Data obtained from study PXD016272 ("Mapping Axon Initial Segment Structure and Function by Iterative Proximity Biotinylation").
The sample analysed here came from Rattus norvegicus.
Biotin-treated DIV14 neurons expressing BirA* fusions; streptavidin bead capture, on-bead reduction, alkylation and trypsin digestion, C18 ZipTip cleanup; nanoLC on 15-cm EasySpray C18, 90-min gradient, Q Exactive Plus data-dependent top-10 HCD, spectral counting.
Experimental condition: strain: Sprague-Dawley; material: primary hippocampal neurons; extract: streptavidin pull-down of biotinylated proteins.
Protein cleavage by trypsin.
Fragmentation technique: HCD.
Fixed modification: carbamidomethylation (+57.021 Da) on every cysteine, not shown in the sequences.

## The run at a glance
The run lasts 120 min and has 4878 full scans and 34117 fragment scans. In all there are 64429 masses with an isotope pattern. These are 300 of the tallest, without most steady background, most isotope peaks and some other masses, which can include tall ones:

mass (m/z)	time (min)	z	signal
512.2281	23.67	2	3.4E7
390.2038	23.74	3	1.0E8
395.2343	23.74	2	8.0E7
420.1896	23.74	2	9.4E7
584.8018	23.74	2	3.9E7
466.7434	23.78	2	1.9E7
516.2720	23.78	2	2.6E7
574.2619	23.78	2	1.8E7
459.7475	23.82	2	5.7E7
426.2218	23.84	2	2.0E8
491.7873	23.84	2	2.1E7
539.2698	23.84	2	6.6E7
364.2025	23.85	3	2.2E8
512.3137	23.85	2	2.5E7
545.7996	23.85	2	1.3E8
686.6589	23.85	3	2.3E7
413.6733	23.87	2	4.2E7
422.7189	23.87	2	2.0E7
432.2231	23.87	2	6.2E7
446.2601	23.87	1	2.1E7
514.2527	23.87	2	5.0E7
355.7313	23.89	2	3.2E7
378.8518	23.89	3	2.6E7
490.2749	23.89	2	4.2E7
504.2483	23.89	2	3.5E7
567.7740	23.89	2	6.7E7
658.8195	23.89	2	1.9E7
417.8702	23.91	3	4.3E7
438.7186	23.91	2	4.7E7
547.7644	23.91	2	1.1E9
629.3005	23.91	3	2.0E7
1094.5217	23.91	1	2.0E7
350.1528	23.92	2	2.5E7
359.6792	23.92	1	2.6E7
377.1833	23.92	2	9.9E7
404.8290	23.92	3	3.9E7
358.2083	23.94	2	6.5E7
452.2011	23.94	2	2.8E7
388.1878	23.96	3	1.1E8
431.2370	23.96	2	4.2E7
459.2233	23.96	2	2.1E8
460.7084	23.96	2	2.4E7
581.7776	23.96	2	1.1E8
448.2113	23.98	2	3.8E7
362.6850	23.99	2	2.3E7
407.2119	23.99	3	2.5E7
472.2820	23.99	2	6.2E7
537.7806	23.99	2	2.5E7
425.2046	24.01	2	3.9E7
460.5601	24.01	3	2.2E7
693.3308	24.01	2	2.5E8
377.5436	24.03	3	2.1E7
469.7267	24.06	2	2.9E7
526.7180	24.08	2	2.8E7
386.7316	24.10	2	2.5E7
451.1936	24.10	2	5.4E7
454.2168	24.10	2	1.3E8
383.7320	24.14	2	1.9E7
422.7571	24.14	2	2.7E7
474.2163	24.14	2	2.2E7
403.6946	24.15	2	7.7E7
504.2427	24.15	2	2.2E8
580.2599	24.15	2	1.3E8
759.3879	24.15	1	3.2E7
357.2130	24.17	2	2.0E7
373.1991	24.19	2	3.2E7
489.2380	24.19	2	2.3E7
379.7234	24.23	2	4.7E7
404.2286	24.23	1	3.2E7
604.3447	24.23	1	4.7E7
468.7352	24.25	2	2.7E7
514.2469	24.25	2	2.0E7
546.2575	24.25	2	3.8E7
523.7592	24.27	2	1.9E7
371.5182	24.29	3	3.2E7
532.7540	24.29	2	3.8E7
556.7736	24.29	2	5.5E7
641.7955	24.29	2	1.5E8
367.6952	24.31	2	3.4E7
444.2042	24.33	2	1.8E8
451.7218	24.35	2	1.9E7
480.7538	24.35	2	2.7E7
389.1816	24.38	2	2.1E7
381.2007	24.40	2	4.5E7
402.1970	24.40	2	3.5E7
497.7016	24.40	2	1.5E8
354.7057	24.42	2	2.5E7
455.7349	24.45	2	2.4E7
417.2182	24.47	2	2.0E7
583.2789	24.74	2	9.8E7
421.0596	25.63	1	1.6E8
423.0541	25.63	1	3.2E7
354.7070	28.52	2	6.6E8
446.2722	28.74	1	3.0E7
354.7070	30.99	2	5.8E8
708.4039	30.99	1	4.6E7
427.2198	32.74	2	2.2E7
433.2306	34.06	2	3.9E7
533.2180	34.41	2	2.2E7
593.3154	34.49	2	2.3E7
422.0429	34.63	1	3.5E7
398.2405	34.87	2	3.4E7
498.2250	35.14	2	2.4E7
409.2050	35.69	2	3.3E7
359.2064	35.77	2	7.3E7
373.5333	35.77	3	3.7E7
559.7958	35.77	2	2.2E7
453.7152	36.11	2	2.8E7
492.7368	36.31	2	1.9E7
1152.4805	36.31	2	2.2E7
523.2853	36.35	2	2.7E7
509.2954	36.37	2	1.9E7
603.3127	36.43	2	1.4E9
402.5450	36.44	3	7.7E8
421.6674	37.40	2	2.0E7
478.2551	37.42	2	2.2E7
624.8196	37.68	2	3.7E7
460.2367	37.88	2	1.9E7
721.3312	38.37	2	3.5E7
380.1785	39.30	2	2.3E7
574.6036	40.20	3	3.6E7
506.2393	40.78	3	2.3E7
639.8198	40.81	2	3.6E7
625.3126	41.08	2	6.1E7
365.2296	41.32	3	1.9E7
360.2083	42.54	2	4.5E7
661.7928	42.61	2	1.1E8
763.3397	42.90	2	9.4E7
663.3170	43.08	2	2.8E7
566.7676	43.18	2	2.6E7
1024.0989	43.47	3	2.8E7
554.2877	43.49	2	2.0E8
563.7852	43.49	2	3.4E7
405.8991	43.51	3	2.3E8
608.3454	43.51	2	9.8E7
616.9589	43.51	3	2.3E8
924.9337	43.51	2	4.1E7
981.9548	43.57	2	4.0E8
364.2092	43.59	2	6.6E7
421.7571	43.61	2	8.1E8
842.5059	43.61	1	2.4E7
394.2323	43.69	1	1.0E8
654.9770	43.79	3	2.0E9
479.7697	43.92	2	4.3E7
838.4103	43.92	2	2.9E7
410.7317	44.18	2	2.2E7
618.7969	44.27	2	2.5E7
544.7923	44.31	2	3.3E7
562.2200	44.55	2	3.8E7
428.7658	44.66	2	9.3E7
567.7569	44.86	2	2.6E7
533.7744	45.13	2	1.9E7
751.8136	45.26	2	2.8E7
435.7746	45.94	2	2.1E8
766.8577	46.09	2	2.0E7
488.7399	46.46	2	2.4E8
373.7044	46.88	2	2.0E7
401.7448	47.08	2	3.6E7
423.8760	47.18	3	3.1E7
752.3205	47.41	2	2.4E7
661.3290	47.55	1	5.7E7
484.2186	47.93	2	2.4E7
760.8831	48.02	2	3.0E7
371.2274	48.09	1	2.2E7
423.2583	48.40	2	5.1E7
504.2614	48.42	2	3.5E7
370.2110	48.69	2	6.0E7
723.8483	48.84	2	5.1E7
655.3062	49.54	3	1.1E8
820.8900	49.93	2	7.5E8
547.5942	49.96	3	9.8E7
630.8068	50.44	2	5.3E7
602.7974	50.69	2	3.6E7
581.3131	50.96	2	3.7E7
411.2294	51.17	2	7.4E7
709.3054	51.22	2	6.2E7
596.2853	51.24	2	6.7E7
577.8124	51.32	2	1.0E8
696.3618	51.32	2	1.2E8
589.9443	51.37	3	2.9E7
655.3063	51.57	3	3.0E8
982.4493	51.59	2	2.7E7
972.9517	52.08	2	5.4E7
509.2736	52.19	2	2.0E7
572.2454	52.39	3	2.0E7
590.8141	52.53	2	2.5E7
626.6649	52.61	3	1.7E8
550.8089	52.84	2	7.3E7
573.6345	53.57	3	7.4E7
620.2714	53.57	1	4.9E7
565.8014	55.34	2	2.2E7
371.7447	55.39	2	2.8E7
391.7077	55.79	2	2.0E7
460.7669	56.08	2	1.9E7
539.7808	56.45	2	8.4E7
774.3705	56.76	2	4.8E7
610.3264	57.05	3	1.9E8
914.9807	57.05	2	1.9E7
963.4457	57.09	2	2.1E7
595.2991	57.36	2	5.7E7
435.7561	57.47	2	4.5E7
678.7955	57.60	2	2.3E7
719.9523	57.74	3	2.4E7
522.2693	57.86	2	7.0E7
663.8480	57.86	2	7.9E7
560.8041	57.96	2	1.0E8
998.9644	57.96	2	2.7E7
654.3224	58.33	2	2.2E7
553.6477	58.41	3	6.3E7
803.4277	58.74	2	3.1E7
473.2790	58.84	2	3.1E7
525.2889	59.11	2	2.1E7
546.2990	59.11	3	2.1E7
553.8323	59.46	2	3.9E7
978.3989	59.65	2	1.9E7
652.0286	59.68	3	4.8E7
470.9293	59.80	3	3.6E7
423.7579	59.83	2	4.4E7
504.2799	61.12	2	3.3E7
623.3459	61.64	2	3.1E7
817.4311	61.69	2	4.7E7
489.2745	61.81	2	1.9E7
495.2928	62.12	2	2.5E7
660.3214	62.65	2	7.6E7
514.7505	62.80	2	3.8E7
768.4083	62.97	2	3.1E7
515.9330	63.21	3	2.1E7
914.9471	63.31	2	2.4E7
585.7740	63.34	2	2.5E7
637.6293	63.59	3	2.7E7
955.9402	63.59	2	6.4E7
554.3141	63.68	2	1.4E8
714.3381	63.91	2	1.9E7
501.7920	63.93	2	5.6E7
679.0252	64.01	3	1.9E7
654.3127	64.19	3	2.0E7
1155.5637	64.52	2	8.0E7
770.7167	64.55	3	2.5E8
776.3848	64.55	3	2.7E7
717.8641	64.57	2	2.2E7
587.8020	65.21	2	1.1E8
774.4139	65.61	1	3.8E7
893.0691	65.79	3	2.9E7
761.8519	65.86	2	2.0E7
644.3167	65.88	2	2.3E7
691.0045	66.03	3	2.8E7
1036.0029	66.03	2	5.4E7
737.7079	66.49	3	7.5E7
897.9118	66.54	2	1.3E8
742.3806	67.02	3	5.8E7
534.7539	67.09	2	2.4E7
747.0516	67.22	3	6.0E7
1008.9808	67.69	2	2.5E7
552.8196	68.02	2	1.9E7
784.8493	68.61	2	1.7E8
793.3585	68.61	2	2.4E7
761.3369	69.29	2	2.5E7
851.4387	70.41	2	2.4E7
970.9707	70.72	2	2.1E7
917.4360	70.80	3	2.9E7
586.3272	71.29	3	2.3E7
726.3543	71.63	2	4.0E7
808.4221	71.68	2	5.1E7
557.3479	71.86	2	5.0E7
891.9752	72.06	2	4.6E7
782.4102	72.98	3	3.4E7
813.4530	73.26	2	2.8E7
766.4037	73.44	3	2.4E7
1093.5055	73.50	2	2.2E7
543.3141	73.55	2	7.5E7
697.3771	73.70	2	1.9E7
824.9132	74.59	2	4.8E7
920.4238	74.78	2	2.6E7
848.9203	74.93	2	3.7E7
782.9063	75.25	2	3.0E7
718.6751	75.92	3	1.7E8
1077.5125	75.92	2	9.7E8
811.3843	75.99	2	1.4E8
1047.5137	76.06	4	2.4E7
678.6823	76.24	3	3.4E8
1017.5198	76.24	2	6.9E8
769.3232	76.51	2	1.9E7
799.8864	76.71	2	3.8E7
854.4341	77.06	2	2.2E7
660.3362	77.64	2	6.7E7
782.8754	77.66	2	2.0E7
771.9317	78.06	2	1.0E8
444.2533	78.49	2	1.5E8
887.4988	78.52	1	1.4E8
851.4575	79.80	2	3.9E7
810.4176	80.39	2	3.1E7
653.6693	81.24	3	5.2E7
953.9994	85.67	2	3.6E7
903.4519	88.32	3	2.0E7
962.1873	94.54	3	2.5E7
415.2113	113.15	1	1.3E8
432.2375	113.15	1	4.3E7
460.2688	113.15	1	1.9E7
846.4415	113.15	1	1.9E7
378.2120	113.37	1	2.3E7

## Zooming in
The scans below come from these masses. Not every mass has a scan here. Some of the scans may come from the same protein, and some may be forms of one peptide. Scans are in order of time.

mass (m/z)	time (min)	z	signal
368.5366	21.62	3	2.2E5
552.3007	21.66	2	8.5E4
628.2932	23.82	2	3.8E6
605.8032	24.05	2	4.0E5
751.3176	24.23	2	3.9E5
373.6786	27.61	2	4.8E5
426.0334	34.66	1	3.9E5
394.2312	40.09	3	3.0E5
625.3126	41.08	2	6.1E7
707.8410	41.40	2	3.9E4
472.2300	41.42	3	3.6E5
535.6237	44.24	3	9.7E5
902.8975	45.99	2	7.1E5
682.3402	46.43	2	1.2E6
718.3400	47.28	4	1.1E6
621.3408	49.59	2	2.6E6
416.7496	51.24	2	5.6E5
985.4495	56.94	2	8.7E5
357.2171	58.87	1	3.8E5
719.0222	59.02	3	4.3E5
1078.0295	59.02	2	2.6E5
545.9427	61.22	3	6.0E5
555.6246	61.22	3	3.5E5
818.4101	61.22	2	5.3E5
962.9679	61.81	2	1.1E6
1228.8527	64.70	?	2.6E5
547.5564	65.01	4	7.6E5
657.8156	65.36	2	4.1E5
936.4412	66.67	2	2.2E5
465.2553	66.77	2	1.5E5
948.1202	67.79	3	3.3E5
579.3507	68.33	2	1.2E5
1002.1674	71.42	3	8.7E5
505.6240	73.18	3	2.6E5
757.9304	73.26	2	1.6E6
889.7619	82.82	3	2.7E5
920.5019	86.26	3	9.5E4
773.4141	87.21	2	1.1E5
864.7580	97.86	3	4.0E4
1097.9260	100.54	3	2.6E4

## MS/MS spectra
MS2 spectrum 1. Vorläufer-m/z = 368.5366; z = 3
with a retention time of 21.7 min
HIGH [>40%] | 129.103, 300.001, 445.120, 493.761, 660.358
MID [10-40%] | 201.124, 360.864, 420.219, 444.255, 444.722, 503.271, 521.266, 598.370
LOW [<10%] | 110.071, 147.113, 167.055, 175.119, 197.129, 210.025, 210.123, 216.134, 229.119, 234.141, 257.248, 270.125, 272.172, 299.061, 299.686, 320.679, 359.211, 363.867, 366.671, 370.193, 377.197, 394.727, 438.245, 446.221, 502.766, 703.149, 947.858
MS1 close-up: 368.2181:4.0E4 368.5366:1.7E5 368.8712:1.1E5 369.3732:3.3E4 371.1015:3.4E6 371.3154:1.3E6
Likeliest peptide: VESKPSVTEK
Confidence in the match: confident, 99%
Protein: Microtubule-associated protein 1B (Map1b, P15205)
Explained peaks: 493.761 -> y9-H2O²⁺ | 660.358 -> y6 | 129.103 -> y1-H2O | 201.124 -> a2 | 438.245 -> y8²⁺ | 502.766 -> y9²⁺ | 394.727 -> y7²⁺ | 147.113 -> y1 | 229.119 -> b2

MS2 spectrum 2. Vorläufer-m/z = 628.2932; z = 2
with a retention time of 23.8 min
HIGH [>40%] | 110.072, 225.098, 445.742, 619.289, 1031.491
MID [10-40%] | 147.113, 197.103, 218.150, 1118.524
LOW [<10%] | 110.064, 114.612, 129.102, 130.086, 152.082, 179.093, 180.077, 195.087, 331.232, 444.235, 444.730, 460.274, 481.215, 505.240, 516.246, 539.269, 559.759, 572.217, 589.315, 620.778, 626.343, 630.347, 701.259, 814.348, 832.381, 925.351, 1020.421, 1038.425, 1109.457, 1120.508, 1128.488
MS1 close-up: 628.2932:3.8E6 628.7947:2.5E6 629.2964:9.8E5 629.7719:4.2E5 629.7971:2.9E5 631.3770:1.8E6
Likeliest peptide: HSPTEDEEIAK
Confidence in the match: confident, 99%
Protein: Microtubule-associated protein 1B (Map1b, P15205)
Explained peaks: 225.098 -> b2 | 619.289 -> prec-H2O²⁺ | 1031.491 -> y9 | 110.072 -> H immonium | 1118.524 -> y10 | 218.150 -> y2 | 197.103 -> a2 | 147.113 -> y1 | 925.351 -> b8 | 129.102 -> y1-H2O | 559.759 -> y10²⁺ | 130.086 -> y1-NH3 | 1038.425 -> b9 | 589.315 -> y5 | 331.232 -> y3 | 516.246 -> y9²⁺ | 1109.457 -> b10 | 1020.421 -> b9-H2O | 701.259 -> internal PTEDEE | 572.217 -> internal PTEDE | 460.274 -> y4

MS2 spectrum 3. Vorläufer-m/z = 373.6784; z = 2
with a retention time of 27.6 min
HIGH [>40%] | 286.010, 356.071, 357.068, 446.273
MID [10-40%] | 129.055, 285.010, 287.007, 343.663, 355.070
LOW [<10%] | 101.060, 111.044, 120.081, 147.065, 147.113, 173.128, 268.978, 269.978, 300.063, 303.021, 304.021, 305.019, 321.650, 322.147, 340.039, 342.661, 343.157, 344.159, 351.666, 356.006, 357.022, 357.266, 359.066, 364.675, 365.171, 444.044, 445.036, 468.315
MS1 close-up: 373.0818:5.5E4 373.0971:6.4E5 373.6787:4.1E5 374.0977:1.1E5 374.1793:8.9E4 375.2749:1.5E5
Likeliest peptide: no confident match

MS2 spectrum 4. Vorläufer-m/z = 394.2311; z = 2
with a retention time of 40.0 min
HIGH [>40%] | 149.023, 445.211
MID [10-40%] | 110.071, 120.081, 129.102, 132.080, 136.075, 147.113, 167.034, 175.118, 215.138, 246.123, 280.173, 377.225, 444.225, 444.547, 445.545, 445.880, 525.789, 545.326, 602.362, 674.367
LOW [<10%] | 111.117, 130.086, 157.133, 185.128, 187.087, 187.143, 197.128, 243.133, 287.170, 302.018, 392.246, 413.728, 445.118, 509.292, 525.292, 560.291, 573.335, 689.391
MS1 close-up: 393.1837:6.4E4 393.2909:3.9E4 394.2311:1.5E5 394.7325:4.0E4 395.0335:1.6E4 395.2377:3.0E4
Likeliest peptide: LELAVDK
Confidence in the match: possible, 60%
Explained peaks: 545.326 -> y5 | 674.367 -> y6 | 215.138 -> a2 | 129.102 -> y1-H2O | 147.113 -> y1 | 243.133 -> b2 | 130.086 -> y1-NH3

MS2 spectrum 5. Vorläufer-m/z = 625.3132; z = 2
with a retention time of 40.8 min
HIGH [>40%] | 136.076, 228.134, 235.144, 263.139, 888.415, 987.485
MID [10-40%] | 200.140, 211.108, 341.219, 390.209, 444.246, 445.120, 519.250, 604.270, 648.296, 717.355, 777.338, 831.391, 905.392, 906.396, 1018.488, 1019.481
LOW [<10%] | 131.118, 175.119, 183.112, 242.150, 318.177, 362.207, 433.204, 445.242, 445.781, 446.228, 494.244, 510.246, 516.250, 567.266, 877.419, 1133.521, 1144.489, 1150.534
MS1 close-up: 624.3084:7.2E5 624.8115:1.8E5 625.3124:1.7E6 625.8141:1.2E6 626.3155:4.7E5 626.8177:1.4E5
Likeliest peptide: none found

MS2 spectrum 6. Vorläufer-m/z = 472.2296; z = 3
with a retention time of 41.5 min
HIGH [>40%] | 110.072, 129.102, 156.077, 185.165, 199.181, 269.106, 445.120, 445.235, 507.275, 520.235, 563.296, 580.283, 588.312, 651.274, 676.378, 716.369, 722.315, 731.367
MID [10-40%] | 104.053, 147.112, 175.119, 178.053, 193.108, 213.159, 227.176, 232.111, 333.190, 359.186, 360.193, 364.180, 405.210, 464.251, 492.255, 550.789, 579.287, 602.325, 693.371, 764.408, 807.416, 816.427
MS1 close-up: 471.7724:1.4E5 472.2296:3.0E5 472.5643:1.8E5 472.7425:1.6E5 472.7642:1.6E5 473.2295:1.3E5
Likeliest peptide: ASHNIGIAMDTER
Confidence in the match: confident, 99%
Protein: Dihydrolipoamide acetyltransferase component of pyruvate dehydrogenase complex (Dbt, F7EMY8)
Explained peaks: 520.235 -> y4 | 110.072 -> H immonium | 580.283 -> b6 | 722.315 -> y6 | 651.274 -> y5 | 405.210 -> y3 | 175.119 -> y1 | 104.053 -> M immonium | 693.371 -> b7 | 764.408 -> b8

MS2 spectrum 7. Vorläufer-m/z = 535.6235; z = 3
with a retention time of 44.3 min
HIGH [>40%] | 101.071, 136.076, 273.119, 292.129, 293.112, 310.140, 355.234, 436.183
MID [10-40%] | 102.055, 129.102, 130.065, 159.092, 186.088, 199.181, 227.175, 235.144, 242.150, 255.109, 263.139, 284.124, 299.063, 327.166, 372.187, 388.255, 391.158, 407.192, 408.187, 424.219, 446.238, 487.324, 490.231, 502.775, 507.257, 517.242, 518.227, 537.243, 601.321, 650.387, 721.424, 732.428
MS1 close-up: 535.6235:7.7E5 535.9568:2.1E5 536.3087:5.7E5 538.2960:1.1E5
Likeliest peptide: LKETEPGEAYVIQK
Confidence in the match: probable, 90%
Protein: Microtubule-associated protein 1B (Map1b, P15205)
Explained peaks: 101.071 -> Q immonium | 136.076 -> Y immonium | 721.424 -> y6 | 650.387 -> y5 | 502.775 -> y9²⁺ | 487.324 -> y4 | 388.255 -> y3 | 129.102 -> y1-H2O | 601.321 -> b5 | 102.055 -> E immonium

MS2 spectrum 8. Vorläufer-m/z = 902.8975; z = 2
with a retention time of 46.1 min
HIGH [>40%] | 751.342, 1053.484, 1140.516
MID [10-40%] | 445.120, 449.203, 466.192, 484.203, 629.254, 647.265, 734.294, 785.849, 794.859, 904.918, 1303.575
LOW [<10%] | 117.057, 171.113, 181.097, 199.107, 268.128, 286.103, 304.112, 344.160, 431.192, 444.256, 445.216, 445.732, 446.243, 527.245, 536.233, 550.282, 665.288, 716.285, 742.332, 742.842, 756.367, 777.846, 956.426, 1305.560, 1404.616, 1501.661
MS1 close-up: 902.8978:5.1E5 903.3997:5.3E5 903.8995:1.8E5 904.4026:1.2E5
Likeliest peptide: ESSPTYSPGFSDSTSGAK
Confidence in the match: probable, 90%
Protein: Microtubule-associated protein 1B (Map1b, P15205)
Explained peaks: 1053.484 -> y11 | 1140.516 -> y12 | 751.342 -> y15²⁺ | 484.203 -> b5-H2O | 647.265 -> b6-H2O | 785.849 -> y16-H2O²⁺ | 1303.575 -> y13 | 794.859 -> y16²⁺ | 734.294 -> b7-H2O | 449.203 -> internal SPTY | 199.107 -> internal PT | 550.282 -> y6 | 171.113 -> internal PT-CO | 286.103 -> b3-H2O | 527.245 -> y11²⁺ | 956.426 -> y10 | 181.097 -> internal PT-H2O | 1404.616 -> y14 | 742.332 -> y15-H2O²⁺ | 304.112 -> b3

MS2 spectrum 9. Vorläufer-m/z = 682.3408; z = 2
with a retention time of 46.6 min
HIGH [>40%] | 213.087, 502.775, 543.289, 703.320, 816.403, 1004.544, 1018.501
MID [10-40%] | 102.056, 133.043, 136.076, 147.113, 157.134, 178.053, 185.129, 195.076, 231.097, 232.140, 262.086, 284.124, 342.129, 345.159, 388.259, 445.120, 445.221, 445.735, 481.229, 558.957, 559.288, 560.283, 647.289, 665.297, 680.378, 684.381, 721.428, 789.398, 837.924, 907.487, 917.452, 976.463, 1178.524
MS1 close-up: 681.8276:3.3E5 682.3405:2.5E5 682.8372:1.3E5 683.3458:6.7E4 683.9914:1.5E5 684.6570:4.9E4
Relative to scan 7, the neutral mass is about 241.18 Da lighter. Recurring here: that scan's y3, y6 and y9²⁺.
Likeliest peptide: ETEPGEAYVIQK
Confidence in the match: confident, 99%
Protein: Microtubule-associated protein 1B (Map1b, P15205)
Explained peaks: 502.775 -> y9²⁺ | 1004.544 -> y9 | 213.087 -> b2-H2O | 102.056 -> a1 | 342.129 -> b3-H2O | 721.428 -> y6 | 445.735 -> y8-NH3²⁺ | 284.124 -> internal EPG | 907.487 -> y8 | 231.097 -> b2 | 136.076 -> Y immonium | 388.259 -> y3 | 147.113 -> y1

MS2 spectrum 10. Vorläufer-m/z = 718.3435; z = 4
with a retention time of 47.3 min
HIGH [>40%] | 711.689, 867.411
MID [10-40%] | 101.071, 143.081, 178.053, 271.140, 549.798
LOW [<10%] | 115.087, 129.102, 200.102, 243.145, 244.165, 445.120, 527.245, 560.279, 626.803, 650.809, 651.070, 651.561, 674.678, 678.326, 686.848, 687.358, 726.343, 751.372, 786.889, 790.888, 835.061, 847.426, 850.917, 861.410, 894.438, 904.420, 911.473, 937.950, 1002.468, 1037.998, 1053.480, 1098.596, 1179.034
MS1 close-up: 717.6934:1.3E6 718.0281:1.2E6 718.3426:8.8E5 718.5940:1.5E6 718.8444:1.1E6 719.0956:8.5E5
Likeliest peptide: AAQPPTETAESSQAEEEKEAVDEAKPK
Confidence in the match: confident, 99%
Protein: Neuromodulin (Gap43, P07936)
Explained peaks: 867.411 -> b9 | 101.071 -> Q immonium | 271.140 -> b3 | 143.081 -> b2 | 786.889 -> y14²⁺ | 937.950 -> y17²⁺ | 835.061 -> y23³⁺ | 650.809 -> y24⁴⁺ | 129.102 -> y1-H2O | 115.087 -> a2 | 244.165 -> y2 | 751.372 -> y13²⁺ | 687.358 -> y6 | 1002.468 -> y18²⁺ | 200.102 -> internal AQ | 894.438 -> y16²⁺ | 850.917 -> y15²⁺ | 243.145 -> a3 | 686.848 -> y12²⁺ | 1037.998 -> y19²⁺

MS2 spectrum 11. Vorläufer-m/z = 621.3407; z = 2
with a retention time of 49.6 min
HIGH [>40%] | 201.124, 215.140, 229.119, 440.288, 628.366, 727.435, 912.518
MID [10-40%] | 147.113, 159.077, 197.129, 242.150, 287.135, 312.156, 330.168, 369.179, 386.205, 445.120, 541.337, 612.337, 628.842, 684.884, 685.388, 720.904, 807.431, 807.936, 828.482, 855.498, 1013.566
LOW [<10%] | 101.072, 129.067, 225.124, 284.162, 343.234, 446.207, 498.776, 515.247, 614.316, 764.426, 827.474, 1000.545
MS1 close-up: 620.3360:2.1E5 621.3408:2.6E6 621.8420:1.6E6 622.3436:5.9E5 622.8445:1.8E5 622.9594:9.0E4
Likeliest peptide: DLTGQVSTPPVK
Confidence in the match: confident, 99%
Protein: Microtubule-associated protein 1B (Map1b, P15205)
Explained peaks: 201.124 -> a2 | 440.288 -> y4 | 628.366 -> y6 | 727.435 -> y7 | 229.119 -> b2 | 912.518 -> y9 | 215.140 -> internal LT | 1013.566 -> y10 | 287.135 -> internal TGQ | 330.168 -> b3 | 147.113 -> y1 | 541.337 -> y5 | 197.129 -> internal PV | 612.337 -> prec-H2O²⁺ | 386.205 -> internal TGQV | 312.156 -> b3-H2O | 369.179 -> b4-H2O | 855.498 -> y8 | 159.077 -> internal TG | 101.072 -> Q immonium | 614.316 -> b6 | 515.247 -> b5 | 498.776 -> y10-NH3²⁺ | 343.234 -> y3

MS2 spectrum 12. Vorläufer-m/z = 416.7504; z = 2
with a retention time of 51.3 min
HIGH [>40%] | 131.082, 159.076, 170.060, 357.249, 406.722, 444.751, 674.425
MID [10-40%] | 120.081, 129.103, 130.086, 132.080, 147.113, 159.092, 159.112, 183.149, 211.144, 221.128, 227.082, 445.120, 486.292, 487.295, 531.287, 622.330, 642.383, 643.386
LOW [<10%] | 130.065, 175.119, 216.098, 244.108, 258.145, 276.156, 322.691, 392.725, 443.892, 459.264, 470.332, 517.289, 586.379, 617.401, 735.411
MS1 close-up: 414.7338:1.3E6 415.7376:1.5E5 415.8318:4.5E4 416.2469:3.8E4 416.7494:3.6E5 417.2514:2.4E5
Likeliest peptide: SAGFIPIK
Confidence in the match: confident, 99%
Protein: Microtubule-associated protein 1B (Map1b, P15205)
Explained peaks: 131.082 -> a2 | 674.425 -> y6 | 357.249 -> y3 | 159.076 -> b2 | 147.113 -> y1 | 183.149 -> internal IP-CO | 211.144 -> internal IP | 129.103 -> y1-H2O | 120.081 -> F immonium | 130.086 -> y1-NH3 | 470.332 -> y4 | 617.401 -> y5 | 216.098 -> b3

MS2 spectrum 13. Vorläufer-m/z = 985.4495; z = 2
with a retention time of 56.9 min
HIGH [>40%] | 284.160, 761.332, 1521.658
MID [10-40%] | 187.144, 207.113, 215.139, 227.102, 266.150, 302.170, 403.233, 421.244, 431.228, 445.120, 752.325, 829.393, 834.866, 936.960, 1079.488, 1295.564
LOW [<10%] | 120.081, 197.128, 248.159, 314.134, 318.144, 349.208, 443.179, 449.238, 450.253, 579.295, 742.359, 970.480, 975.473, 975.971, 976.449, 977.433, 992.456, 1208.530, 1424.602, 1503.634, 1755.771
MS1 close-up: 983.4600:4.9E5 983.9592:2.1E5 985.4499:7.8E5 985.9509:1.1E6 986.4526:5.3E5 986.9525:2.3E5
Likeliest peptide: ITSFPESESYSYETTTK
Confidence in the match: confident, 99%
Protein: Microtubule-associated protein 1B (Map1b, P15205)
Explained peaks: 761.332 -> y13²⁺ | 1521.658 -> y13 | 284.160 -> b3-H2O | 215.139 -> b2 | 421.244 -> a4 | 834.866 -> y14²⁺ | 431.228 -> b4-H2O | 1295.564 -> y11 | 1079.488 -> y9 | 187.144 -> a2 | 302.170 -> b3 | 829.393 -> y7 | 752.325 -> y13-H2O²⁺ | 227.102 -> internal PE | 450.253 -> y4 | 976.449 -> prec-H2O²⁺ | 1208.530 -> y10 | 992.456 -> y8 | 1424.602 -> y12 | 197.128 -> b2-H2O | 120.081 -> F immonium | 449.238 -> b4 | 742.359 -> y6 | 443.179 -> internal PESE | 579.295 -> y5 | 1755.771 -> y15 | 349.208 -> y3 | 1503.634 -> y13-H2O | 248.159 -> y2 | 314.134 -> internal PES

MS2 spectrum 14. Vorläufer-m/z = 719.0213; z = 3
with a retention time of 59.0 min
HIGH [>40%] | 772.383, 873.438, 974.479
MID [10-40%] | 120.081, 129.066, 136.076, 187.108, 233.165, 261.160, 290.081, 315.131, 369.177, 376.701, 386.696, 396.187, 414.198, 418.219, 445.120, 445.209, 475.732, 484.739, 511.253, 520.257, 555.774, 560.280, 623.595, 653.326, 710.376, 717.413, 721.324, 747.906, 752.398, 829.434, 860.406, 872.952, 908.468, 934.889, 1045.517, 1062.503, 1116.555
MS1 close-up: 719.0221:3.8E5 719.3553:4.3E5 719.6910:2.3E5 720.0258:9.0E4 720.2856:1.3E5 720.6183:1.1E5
Likeliest peptide: QADVPAAVTDAAATTPAAEDAAK
Confidence in the match: probable, 90%
Protein: Neuromodulin (Gap43, P07936)
Explained peaks: 772.383 -> y8 | 974.479 -> y10 | 873.438 -> y9 | 1045.517 -> y11 | 653.326 -> b7 | 386.696 -> y8²⁺ | 369.177 -> internal PAAE | 752.398 -> b8 | 414.198 -> b4 | 315.131 -> b3 | 1116.555 -> y12 | 511.253 -> b5 | 396.187 -> b4-H2O

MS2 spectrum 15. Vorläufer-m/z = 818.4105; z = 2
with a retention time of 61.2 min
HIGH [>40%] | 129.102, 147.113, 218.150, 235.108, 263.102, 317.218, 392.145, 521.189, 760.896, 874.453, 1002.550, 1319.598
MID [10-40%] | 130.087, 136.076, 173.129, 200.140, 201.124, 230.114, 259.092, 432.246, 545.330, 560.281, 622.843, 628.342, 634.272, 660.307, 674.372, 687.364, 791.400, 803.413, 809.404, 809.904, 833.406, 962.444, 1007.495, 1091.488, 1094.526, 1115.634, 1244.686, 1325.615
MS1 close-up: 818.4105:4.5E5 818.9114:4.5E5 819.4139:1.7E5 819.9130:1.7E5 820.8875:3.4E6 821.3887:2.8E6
Likeliest peptide: DFEELKAEEIDVAK
Confidence in the match: confident, 99%
Protein: Microtubule-associated protein 1B (Map1b, P15205)
Explained peaks: 874.453 -> y8 | 521.189 -> b4 | 1002.550 -> y9 | 218.150 -> y2 | 317.218 -> y3 | 147.113 -> y1 | 1319.598 -> b11 | 235.108 -> a2 | 129.102 -> y1-H2O | 263.102 -> b2 | 392.145 -> b3 | 760.896 -> y13²⁺ | 1115.634 -> y10 | 809.904 -> prec-NH3²⁺ | 687.364 -> y12²⁺ | 803.413 -> y7 | 634.272 -> b5 | 259.092 -> internal EE | 201.124 -> y2-NH3 | 833.406 -> b7 | 432.246 -> y4 | 622.843 -> y11²⁺ | 809.404 -> prec-H2O²⁺ | 130.087 -> y1-NH3 | 1244.686 -> y11 | 545.330 -> y5 | 1091.488 -> b9 | 962.444 -> b8 | 674.372 -> y6 | 660.307 -> b11²⁺ | 200.140 -> y2-H2O

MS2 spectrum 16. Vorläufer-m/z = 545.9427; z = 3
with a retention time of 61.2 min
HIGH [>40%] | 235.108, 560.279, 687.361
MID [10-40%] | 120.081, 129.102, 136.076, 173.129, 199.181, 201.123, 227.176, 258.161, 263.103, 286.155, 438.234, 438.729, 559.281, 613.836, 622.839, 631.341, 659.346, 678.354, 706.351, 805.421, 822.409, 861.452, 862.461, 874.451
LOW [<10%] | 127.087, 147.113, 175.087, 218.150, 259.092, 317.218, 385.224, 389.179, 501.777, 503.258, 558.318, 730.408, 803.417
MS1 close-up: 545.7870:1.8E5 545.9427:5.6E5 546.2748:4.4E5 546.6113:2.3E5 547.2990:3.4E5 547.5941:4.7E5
Same neutral mass as scan 15, in a different charge state and at about the same time. Recurring here: that scan's b2, y1, y2, y3, y7, y8, y11²⁺ and y12²⁺.
Likeliest peptide: DFEELKAEEIDVAK
Confidence in the match: confident, 99%
Protein: Microtubule-associated protein 1B (Map1b, P15205)
Explained peaks: 235.108 -> a2 | 687.361 -> y12²⁺ | 678.354 -> y12-H2O²⁺ | 129.102 -> y1-H2O | 120.081 -> F immonium | 263.103 -> b2 | 613.836 -> y11-H2O²⁺ | 874.451 -> y8 | 622.839 -> y11²⁺ | 201.123 -> y2-NH3 | 218.150 -> y2 | 147.113 -> y1 | 558.318 -> y10²⁺ | 501.777 -> y9²⁺ | 259.092 -> internal EE | 317.218 -> y3 | 803.417 -> y7

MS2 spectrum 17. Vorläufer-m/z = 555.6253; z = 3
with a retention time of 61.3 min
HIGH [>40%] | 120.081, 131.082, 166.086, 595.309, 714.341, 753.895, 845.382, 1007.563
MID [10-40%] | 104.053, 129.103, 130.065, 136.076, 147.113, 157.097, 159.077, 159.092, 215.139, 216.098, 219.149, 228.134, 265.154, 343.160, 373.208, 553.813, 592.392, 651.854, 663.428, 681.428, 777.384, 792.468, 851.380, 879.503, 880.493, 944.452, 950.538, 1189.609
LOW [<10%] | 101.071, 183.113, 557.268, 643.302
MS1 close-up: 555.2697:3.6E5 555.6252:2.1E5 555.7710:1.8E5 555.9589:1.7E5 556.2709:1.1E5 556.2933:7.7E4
Compared with scan 12, this peptide measures about 832.37 Da heavier. The peaks in common include that scan's b2, b3 and y1. Moved by the same mass: scan 12's y3 to 1189.609 (y10 here).
Likeliest peptide: SAGFIPIKEDFSPEK
Confidence in the match: confident, 99%
Protein: Microtubule-associated protein 1B (Map1b, P15205)
Explained peaks: 120.081 -> F immonium | 131.082 -> a2 | 595.309 -> y10²⁺ | 753.895 -> y13²⁺ | 159.077 -> b2 | 129.103 -> y1-H2O | 1189.609 -> y10 | 651.854 -> y11²⁺ | 147.113 -> y1 | 216.098 -> b3 | 851.380 -> y7 | 373.208 -> y3

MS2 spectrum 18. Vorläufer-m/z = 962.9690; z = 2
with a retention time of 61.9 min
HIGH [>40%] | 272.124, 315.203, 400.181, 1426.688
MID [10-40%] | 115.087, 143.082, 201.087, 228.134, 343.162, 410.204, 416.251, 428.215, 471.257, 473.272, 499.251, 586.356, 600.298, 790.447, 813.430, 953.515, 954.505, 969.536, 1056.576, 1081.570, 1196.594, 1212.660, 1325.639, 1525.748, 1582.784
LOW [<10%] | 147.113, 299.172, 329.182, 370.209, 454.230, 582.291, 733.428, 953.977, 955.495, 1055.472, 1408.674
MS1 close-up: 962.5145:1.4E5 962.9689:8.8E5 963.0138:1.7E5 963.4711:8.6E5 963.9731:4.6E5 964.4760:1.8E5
Likeliest peptide: AAEAGVTEDQYGFLGTPAK
Confidence in the match: confident, 99%
Protein: Microtubule-associated protein 1B (Map1b, P15205)
Explained peaks: 1426.688 -> y13 | 315.203 -> y3 | 272.124 -> b3 | 400.181 -> b5 | 1196.594 -> y11 | 499.251 -> b6 | 473.272 -> y5 | 1325.639 -> y12 | 790.447 -> y8 | 471.257 -> a6 | 143.082 -> b2 | 1582.784 -> y15 | 953.515 -> y9 | 586.356 -> y6 | 343.162 -> b4 | 1081.570 -> y10 | 416.251 -> y4 | 1525.748 -> y14 | 228.134 -> internal AGV | 600.298 -> b7 | 201.087 -> internal AE | 115.087 -> a2 | 147.113 -> y1 | 733.428 -> y7 | 329.182 -> internal AGVT | 582.291 -> b7-H2O | 1408.674 -> y13-H2O

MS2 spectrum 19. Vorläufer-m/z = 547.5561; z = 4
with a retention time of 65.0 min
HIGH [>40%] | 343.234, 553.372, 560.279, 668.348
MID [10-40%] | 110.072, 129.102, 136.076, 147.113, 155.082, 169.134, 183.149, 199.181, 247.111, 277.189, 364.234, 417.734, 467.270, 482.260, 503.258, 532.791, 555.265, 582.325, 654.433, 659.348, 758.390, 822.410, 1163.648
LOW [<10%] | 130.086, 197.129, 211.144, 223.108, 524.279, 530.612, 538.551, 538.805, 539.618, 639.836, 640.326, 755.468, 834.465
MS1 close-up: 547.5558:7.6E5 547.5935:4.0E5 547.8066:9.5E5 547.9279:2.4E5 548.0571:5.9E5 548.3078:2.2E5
Likeliest peptide: unknown

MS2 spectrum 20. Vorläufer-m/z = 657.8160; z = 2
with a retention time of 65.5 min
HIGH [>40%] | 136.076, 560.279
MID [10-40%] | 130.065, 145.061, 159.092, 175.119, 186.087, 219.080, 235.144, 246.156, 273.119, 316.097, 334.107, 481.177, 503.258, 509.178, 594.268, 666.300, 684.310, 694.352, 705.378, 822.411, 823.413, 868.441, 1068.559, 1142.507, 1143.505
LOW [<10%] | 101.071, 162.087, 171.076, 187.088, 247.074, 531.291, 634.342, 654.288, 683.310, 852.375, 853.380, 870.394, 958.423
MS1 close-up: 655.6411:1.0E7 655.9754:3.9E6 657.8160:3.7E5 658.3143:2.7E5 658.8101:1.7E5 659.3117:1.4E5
Likeliest peptide: DMSLYASLASEK
Confidence in the match: probable, 90%
Protein: Microtubule-associated protein 1B (Map1b, P15205)
Explained peaks: 136.076 -> Y immonium | 868.441 -> y8 | 219.080 -> a2 | 705.378 -> y7 | 316.097 -> b3-H2O | 334.107 -> b3 | 1068.559 -> y10 | 247.074 -> b2 | 634.342 -> y6

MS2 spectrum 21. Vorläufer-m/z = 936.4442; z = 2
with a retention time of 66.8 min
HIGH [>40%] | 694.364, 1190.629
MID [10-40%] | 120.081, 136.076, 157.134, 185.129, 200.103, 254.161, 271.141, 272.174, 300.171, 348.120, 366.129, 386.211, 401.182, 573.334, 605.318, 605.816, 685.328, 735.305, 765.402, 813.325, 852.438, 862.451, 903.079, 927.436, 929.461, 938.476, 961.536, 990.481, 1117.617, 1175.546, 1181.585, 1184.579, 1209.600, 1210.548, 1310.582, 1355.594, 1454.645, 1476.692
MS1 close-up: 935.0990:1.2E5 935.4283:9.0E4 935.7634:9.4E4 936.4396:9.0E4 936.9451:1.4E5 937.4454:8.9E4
Likeliest peptide: QAAFVDSYCWAAVQQK
Confidence in the match: probable, 90%
Protein: Pannexin-1 (Panx1, P60570)
Explained peaks: 927.436 -> prec-H2O²⁺ | 136.076 -> Y immonium | 1355.594 -> y11 | 271.141 -> b3 | 120.081 -> F immonium | 348.120 -> internal DSY-H2O | 401.182 -> b4-NH3 | 366.129 -> internal DSY | 1454.645 -> y12 | 990.481 -> y8 | 573.334 -> y5 | 200.103 -> b2

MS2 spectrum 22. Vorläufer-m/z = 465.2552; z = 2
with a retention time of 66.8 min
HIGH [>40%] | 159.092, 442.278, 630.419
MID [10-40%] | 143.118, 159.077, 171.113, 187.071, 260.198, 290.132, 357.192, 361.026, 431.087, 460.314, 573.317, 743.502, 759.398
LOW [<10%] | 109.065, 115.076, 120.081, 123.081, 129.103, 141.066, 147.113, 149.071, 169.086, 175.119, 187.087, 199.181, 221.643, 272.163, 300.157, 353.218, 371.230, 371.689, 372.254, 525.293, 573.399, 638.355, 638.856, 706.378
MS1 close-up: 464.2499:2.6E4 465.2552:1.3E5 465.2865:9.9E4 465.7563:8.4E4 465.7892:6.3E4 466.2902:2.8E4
Likeliest peptide: GLWMPLGR
Confidence in the match: confident, 98%
Protein: RP9, pre-mRNA splicing factor (Rp9, A0A8I6A7C2)
Explained peaks: 442.278 -> y4 | 159.092 -> W immonium | 573.317 -> y5 | 759.398 -> y6 | 143.118 -> a2 | 357.192 -> b3 | 171.113 -> b2 | 221.643 -> y4²⁺ | 371.689 -> y6-NH3²⁺ | 175.119 -> y1
Probable co-eluting peptide: DAIGISLLK/2 at m/z 465.29, with 147.113 -> y1 | 187.071 -> b2 | 260.198 -> y2 | 300.157 -> b3 | 460.314 -> y4 | 573.399 -> y5 | 630.419 -> y6 | 743.502 -> y7

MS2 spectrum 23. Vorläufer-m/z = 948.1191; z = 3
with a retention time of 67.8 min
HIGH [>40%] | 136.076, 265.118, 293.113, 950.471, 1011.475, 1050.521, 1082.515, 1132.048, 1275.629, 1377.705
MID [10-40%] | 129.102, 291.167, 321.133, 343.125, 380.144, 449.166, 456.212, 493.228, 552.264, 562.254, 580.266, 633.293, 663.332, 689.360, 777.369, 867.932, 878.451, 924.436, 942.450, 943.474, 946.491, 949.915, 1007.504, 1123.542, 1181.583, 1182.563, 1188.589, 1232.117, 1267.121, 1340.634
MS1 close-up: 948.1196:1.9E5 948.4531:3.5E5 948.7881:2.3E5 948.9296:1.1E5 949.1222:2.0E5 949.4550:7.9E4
Likeliest peptide: YESSLYSQEYSKPVVASFNGLSDGSK
Confidence in the match: confident, 99%
Protein: Microtubule-associated protein 1B (Map1b, P15205)
Explained peaks: 1275.629 -> y24²⁺ | 1132.048 -> y21²⁺ | 293.113 -> b2 | 265.118 -> a2 | 136.076 -> Y immonium | 1050.521 -> y20²⁺ | 1377.705 -> y14 | 1082.515 -> y11 | 1011.475 -> y10 | 1181.583 -> y12 | 1188.589 -> y22²⁺ | 380.144 -> b3 | 1232.117 -> y23²⁺ | 924.436 -> y9 | 777.369 -> y8 | 291.167 -> y3 | 129.102 -> y1-H2O | 689.360 -> y14²⁺ | 580.266 -> b5 | 663.332 -> y7 | 1123.542 -> y21-NH3²⁺ | 562.254 -> b5-H2O | 552.264 -> a5 | 449.166 -> b4-H2O | 942.450 -> prec-NH3³⁺ | 493.228 -> y5 | 878.451 -> y17²⁺ | 1267.121 -> y24-NH3²⁺

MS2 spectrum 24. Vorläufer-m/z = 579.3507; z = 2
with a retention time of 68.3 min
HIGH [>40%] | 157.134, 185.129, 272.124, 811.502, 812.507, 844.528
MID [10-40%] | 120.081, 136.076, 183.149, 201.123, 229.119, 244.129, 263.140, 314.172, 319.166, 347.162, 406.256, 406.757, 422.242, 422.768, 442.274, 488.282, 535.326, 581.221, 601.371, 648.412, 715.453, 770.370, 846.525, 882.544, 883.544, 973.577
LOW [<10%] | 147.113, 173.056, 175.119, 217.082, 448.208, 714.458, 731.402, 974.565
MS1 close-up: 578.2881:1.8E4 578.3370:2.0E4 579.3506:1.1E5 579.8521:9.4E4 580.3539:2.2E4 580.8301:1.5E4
Likeliest peptide: AIEPVILFQK
Confidence in the match: confident, 99%
Protein: Microtubule-associated protein 1B (Map1b, P15205)
Explained peaks: 844.528 -> y7 | 157.134 -> a2 | 185.129 -> b2 | 883.544 -> b8 | 535.326 -> y4 | 422.242 -> y3 | 648.412 -> y5 | 422.768 -> y7²⁺ | 973.577 -> y8 | 120.081 -> F immonium | 314.172 -> b3 | 147.113 -> y1

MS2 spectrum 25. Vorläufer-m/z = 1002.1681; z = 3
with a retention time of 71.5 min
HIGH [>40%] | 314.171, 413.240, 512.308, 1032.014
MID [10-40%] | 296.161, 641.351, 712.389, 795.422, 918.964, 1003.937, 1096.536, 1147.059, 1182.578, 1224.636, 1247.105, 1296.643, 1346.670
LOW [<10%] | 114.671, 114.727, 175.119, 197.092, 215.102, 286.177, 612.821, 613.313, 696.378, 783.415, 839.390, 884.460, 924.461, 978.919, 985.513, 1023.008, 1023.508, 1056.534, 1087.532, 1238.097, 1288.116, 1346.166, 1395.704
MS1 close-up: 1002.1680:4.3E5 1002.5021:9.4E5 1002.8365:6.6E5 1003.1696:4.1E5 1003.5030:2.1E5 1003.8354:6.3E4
Likeliest peptide: [Acetyl]-ATVVVEATEPEPSGSIGNPAATTSPSLSHR
Confidence in the match: confident, 99%
Protein: Microtubule-associated protein 1B (Map1b, P15205)
Explained peaks: 1032.014 -> y21²⁺ | 413.240 -> b4 | 314.171 -> b3 | 512.308 -> b5 | 641.351 -> b6 | 918.964 -> y19²⁺ | 1147.059 -> y23²⁺ | 1247.105 -> y25²⁺ | 296.161 -> b3-H2O | 1296.643 -> y26²⁺ | 712.389 -> b7 | 795.422 -> b8-H2O | 1182.578 -> y24²⁺ | 1224.636 -> y12 | 1096.536 -> y22²⁺ | 1346.670 -> y27²⁺ iso1 | 1087.532 -> y22-H2O²⁺ | 696.378 -> y6 | 215.102 -> b2 | 985.513 -> y9 | 612.821 -> y12²⁺ | 1238.097 -> y25-H2O²⁺ | 924.461 -> b9-H2O | 1395.704 -> y14 | 1023.508 -> y21-NH3²⁺ | 1346.166 -> y27²⁺ | 783.415 -> y7 | 884.460 -> y8 | 1288.116 -> y26-NH3²⁺ | 1023.008 -> y21-H2O²⁺ | 286.177 -> a3 | 197.092 -> b2-H2O | 175.119 -> y1

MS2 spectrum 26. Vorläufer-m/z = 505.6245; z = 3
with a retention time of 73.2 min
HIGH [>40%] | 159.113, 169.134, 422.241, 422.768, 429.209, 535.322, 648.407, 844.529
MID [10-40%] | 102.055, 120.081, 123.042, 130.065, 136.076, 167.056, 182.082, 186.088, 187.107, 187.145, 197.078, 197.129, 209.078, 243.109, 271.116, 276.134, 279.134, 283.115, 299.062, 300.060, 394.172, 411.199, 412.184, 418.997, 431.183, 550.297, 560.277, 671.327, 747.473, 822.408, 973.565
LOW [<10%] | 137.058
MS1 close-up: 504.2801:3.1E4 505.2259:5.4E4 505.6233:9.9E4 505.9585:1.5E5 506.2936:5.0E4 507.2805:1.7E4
Against scan 24, this peptide measures about 357.16 Da heavier. Shared peaks include scan 24's y3, y4, y5, y7, y7²⁺ and y8. Shifted by that mass: scan 24's b3 to 671.327 (b7 here).
Likeliest peptide: SVGNAIEPVILFQK
Confidence in the match: confident, 99%
Protein: Microtubule-associated protein 1B (Map1b, P15205)
Explained peaks: 648.407 -> y5 | 159.113 -> a2 | 844.529 -> y7 | 422.768 -> y7²⁺ | 422.241 -> y3 | 535.322 -> y4 | 429.209 -> b5 | 169.134 -> internal PV-CO | 197.129 -> internal PV | 412.184 -> b5-NH3 | 120.081 -> F immonium | 747.473 -> y6 | 187.107 -> b2 | 973.565 -> y8 | 102.055 -> E immonium | 411.199 -> b5-H2O | 243.109 -> internal GNA | 671.327 -> b7 | 276.134 -> internal FQ | 186.088 -> internal NA

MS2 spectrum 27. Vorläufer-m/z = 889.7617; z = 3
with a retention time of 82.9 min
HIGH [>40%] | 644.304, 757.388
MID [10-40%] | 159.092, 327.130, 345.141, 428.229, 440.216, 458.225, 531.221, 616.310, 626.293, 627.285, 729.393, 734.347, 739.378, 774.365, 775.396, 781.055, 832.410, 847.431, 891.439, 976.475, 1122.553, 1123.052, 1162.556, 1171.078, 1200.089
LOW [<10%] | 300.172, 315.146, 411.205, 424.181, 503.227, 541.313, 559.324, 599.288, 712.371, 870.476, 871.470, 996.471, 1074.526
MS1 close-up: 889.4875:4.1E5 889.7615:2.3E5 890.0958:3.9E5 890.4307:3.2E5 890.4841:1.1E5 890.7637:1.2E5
Likeliest peptide: DGPGPPGVTENVGQSLWEISESHFK
Confidence in the match: probable, 90%
Protein: Pannexin-1 (Panx1, P60570)
Explained peaks: 345.141 -> internal TEN | 1123.052 -> y20²⁺ iso1 | 1162.556 -> y9 | 1171.078 -> y21²⁺ | 976.475 -> y8 | 327.130 -> b4 | 1122.553 -> y20²⁺ | 734.347 -> y6 | 832.410 -> y23³⁺ | 159.092 -> W immonium | 847.431 -> y7 | 424.181 -> b5 | 503.227 -> b6-H2O

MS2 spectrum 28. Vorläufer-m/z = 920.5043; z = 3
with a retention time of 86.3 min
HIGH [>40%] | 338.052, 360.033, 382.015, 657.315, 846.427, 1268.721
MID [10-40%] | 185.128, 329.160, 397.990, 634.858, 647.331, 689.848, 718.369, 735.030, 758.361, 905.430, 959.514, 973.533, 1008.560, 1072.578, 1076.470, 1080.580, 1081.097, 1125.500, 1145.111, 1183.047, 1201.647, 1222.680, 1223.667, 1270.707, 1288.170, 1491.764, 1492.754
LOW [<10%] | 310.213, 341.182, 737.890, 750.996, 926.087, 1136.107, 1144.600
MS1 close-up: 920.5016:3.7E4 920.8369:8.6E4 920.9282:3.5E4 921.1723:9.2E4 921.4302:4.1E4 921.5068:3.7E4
Likeliest peptide: IASSLQSQSPEHLLPVLIQAAQLCR
Confidence in the match: probable, 90%
Protein: Signal recognition particle subunit SRP72 (Srp72, A0A8I5ZUX3)
Explained peaks: 1268.721 -> y11 | 846.427 -> y7 | 959.514 -> y8 | 718.369 -> y6 | 647.331 -> y5 | 1072.578 -> y9 | 634.858 -> y11²⁺ | 1145.111 -> y20²⁺ iso1 | 1288.170 -> y23²⁺ | 1491.764 -> b14 | 1080.580 -> y19²⁺ | 185.128 -> b2 | 689.848 -> b13²⁺ | 1144.600 -> y20²⁺ | 1136.107 -> y20-NH3²⁺ | 310.213 -> internal LPV | 341.182 -> b4-H2O | 737.890 -> b14-NH3²⁺

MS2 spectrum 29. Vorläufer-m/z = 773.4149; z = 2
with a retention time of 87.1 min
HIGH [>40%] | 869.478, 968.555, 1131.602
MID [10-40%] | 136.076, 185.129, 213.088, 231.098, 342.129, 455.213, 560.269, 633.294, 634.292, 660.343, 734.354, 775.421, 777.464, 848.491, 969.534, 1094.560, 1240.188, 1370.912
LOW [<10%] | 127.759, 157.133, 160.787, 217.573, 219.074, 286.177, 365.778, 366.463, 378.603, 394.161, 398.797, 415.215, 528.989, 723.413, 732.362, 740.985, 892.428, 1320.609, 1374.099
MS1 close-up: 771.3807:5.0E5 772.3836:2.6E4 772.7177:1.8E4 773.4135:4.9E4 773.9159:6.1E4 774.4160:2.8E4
Likeliest peptide: LATEYVFSDFLLK
Confidence in the match: likely, 75%
Protein: Pannexin-1 (Panx1, P60570), if the peptide is right
Explained peaks: 869.478 -> y7 | 968.555 -> y8 | 1131.602 -> y9 | 136.076 -> Y immonium | 185.129 -> b2 | 231.098 -> internal TE | 213.088 -> internal TE-H2O | 560.269 -> b5-H2O | 394.161 -> internal TEY | 415.215 -> b4 | 286.177 -> b3 | 157.133 -> a2

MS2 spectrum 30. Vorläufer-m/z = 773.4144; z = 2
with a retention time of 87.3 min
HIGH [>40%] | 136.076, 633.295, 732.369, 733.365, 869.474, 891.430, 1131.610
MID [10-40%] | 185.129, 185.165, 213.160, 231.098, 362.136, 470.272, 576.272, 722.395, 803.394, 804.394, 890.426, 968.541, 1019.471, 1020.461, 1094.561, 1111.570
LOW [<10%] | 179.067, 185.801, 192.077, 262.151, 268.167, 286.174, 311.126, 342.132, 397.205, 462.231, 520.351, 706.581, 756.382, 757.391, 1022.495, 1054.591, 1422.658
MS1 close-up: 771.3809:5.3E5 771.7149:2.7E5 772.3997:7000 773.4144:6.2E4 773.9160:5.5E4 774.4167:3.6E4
Likeliest peptide: LATEYVFSDFLLK
Confidence in the match: confident, 99%
Protein: Pannexin-1 (Panx1, P60570)
Explained peaks: 869.474 -> y7 | 136.076 -> Y immonium | 1131.610 -> y9 | 968.541 -> y8 | 185.129 -> b2 | 722.395 -> y6 | 268.167 -> b3-H2O | 520.351 -> y4 | 397.205 -> b4-H2O | 286.174 -> b3

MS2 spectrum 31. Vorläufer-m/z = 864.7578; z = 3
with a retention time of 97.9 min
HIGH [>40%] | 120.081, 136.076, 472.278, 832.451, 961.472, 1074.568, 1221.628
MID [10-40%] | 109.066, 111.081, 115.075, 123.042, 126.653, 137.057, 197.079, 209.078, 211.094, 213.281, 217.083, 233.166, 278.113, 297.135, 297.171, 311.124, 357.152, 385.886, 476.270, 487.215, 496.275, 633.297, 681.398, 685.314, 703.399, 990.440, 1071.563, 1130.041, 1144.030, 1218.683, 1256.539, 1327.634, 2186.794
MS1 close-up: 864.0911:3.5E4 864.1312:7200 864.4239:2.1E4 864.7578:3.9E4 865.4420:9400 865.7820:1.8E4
Likeliest peptide: SEGYNDLSLYNLFLEENISELK isolated at M+2
Confidence in the match: probable, 90%
Protein: Pannexin-1 (Panx1, P60570)
Explained peaks: 961.472 -> y8 | 120.081 -> F immonium | 1074.568 -> y9 | 136.076 -> Y immonium | 1221.628 -> y10 | 832.451 -> y7 | 1256.539 -> b11 | 476.270 -> y4 | 278.113 -> internal YN | 703.399 -> y6 | 217.083 -> b2

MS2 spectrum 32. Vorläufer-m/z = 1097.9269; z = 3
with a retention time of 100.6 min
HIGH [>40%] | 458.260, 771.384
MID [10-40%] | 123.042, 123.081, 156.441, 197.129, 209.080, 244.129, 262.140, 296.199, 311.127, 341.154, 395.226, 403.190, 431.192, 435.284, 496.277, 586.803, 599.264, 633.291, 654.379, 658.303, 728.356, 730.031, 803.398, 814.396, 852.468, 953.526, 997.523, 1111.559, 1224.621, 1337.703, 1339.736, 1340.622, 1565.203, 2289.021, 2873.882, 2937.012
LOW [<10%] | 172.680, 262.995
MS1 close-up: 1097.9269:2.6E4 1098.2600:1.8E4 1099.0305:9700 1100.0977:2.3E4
Likeliest peptide: none found

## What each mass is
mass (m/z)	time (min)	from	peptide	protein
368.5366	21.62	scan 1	VESKPSVTEK	Map1b
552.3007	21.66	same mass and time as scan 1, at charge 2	VESKPSVTEK	Map1b
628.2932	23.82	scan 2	HSPTEDEEIAK	Map1b
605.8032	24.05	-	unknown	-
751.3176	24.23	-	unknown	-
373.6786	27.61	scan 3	unknown	-
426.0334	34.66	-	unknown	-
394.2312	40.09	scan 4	LELAVDK (uncertain)	-
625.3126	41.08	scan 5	unknown	-
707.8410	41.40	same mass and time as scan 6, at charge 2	ASHNIGIAMDTER	Dbt
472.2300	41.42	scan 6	ASHNIGIAMDTER	Dbt
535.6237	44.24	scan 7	LKETEPGEAYVIQK	Map1b
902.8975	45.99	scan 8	ESSPTYSPGFSDSTSGAK	Map1b
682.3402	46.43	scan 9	ETEPGEAYVIQK	Map1b
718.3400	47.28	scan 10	AAQPPTETAESSQAEEEKEAVDEAKPK	Gap43
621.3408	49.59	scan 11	DLTGQVSTPPVK	Map1b
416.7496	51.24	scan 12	SAGFIPIK	Map1b
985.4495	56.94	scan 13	ITSFPESESYSYETTTK	Map1b
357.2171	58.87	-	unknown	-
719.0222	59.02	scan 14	QADVPAAVTDAAATTPAAEDAAK	Gap43
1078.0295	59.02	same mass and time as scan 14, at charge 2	QADVPAAVTDAAATTPAAEDAAK	Gap43
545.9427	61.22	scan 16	DFEELKAEEIDVAK	Map1b
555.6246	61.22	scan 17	SAGFIPIKEDFSPEK	Map1b
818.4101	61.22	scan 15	DFEELKAEEIDVAK	Map1b
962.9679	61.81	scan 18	AAEAGVTEDQYGFLGTPAK	Map1b
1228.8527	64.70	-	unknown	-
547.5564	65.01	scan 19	unknown	-
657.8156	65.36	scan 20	DMSLYASLASEK	Map1b
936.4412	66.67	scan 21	QAAFVDSYCWAAVQQK	Panx1
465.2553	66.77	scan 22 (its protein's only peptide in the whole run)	GLWMPLGR	Rp9 (rests on one peptide)
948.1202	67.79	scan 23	YESSLYSQEYSKPVVASFNGLSDGSK	Map1b
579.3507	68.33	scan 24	AIEPVILFQK	Map1b
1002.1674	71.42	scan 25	[Acetyl]-ATVVVEATEPEPSGSIGNPAATTSPSLSHR	Map1b
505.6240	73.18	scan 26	SVGNAIEPVILFQK	Map1b
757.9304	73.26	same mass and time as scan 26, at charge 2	SVGNAIEPVILFQK	Map1b
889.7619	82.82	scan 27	DGPGPPGVTENVGQSLWEISESHFK	Panx1
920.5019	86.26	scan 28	IASSLQSQSPEHLLPVLIQAAQLCR	Srp72
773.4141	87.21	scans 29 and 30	LATEYVFSDFLLK	Panx1
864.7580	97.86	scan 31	SEGYNDLSLYNLFLEENISELK isolated at M+2	Panx1
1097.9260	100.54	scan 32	unknown	-

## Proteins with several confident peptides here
- Scans 1, 2, 7, 8, 9, 11, 12, 13, 15, 16, 17, 18, 20, 23, 24, 25 and 26: 16 peptides of Microtubule-associated protein 1B (Map1b, P15205). These scans cover residues 2-31, 401-414, 520-531, 596-605, 832-845, 860-873, 962-972, 1046-1064, 1159-1184, 1454-1468, 1751-1762, 1784-1801 and 2007-2023 of its 2461 residues.
- Scans 10 and 14: 2 peptides of Neuromodulin (Gap43, P07936). These scans cover residues 158-207 of its 226 residues.
- Scans 21, 27, 30 and 31: 4 peptides of Pannexin-1 (Panx1, P60570). These scans cover residues 6-18, 76-91, 167-191 and 321-342 of its 426 residues. Scan 29 may belong here too.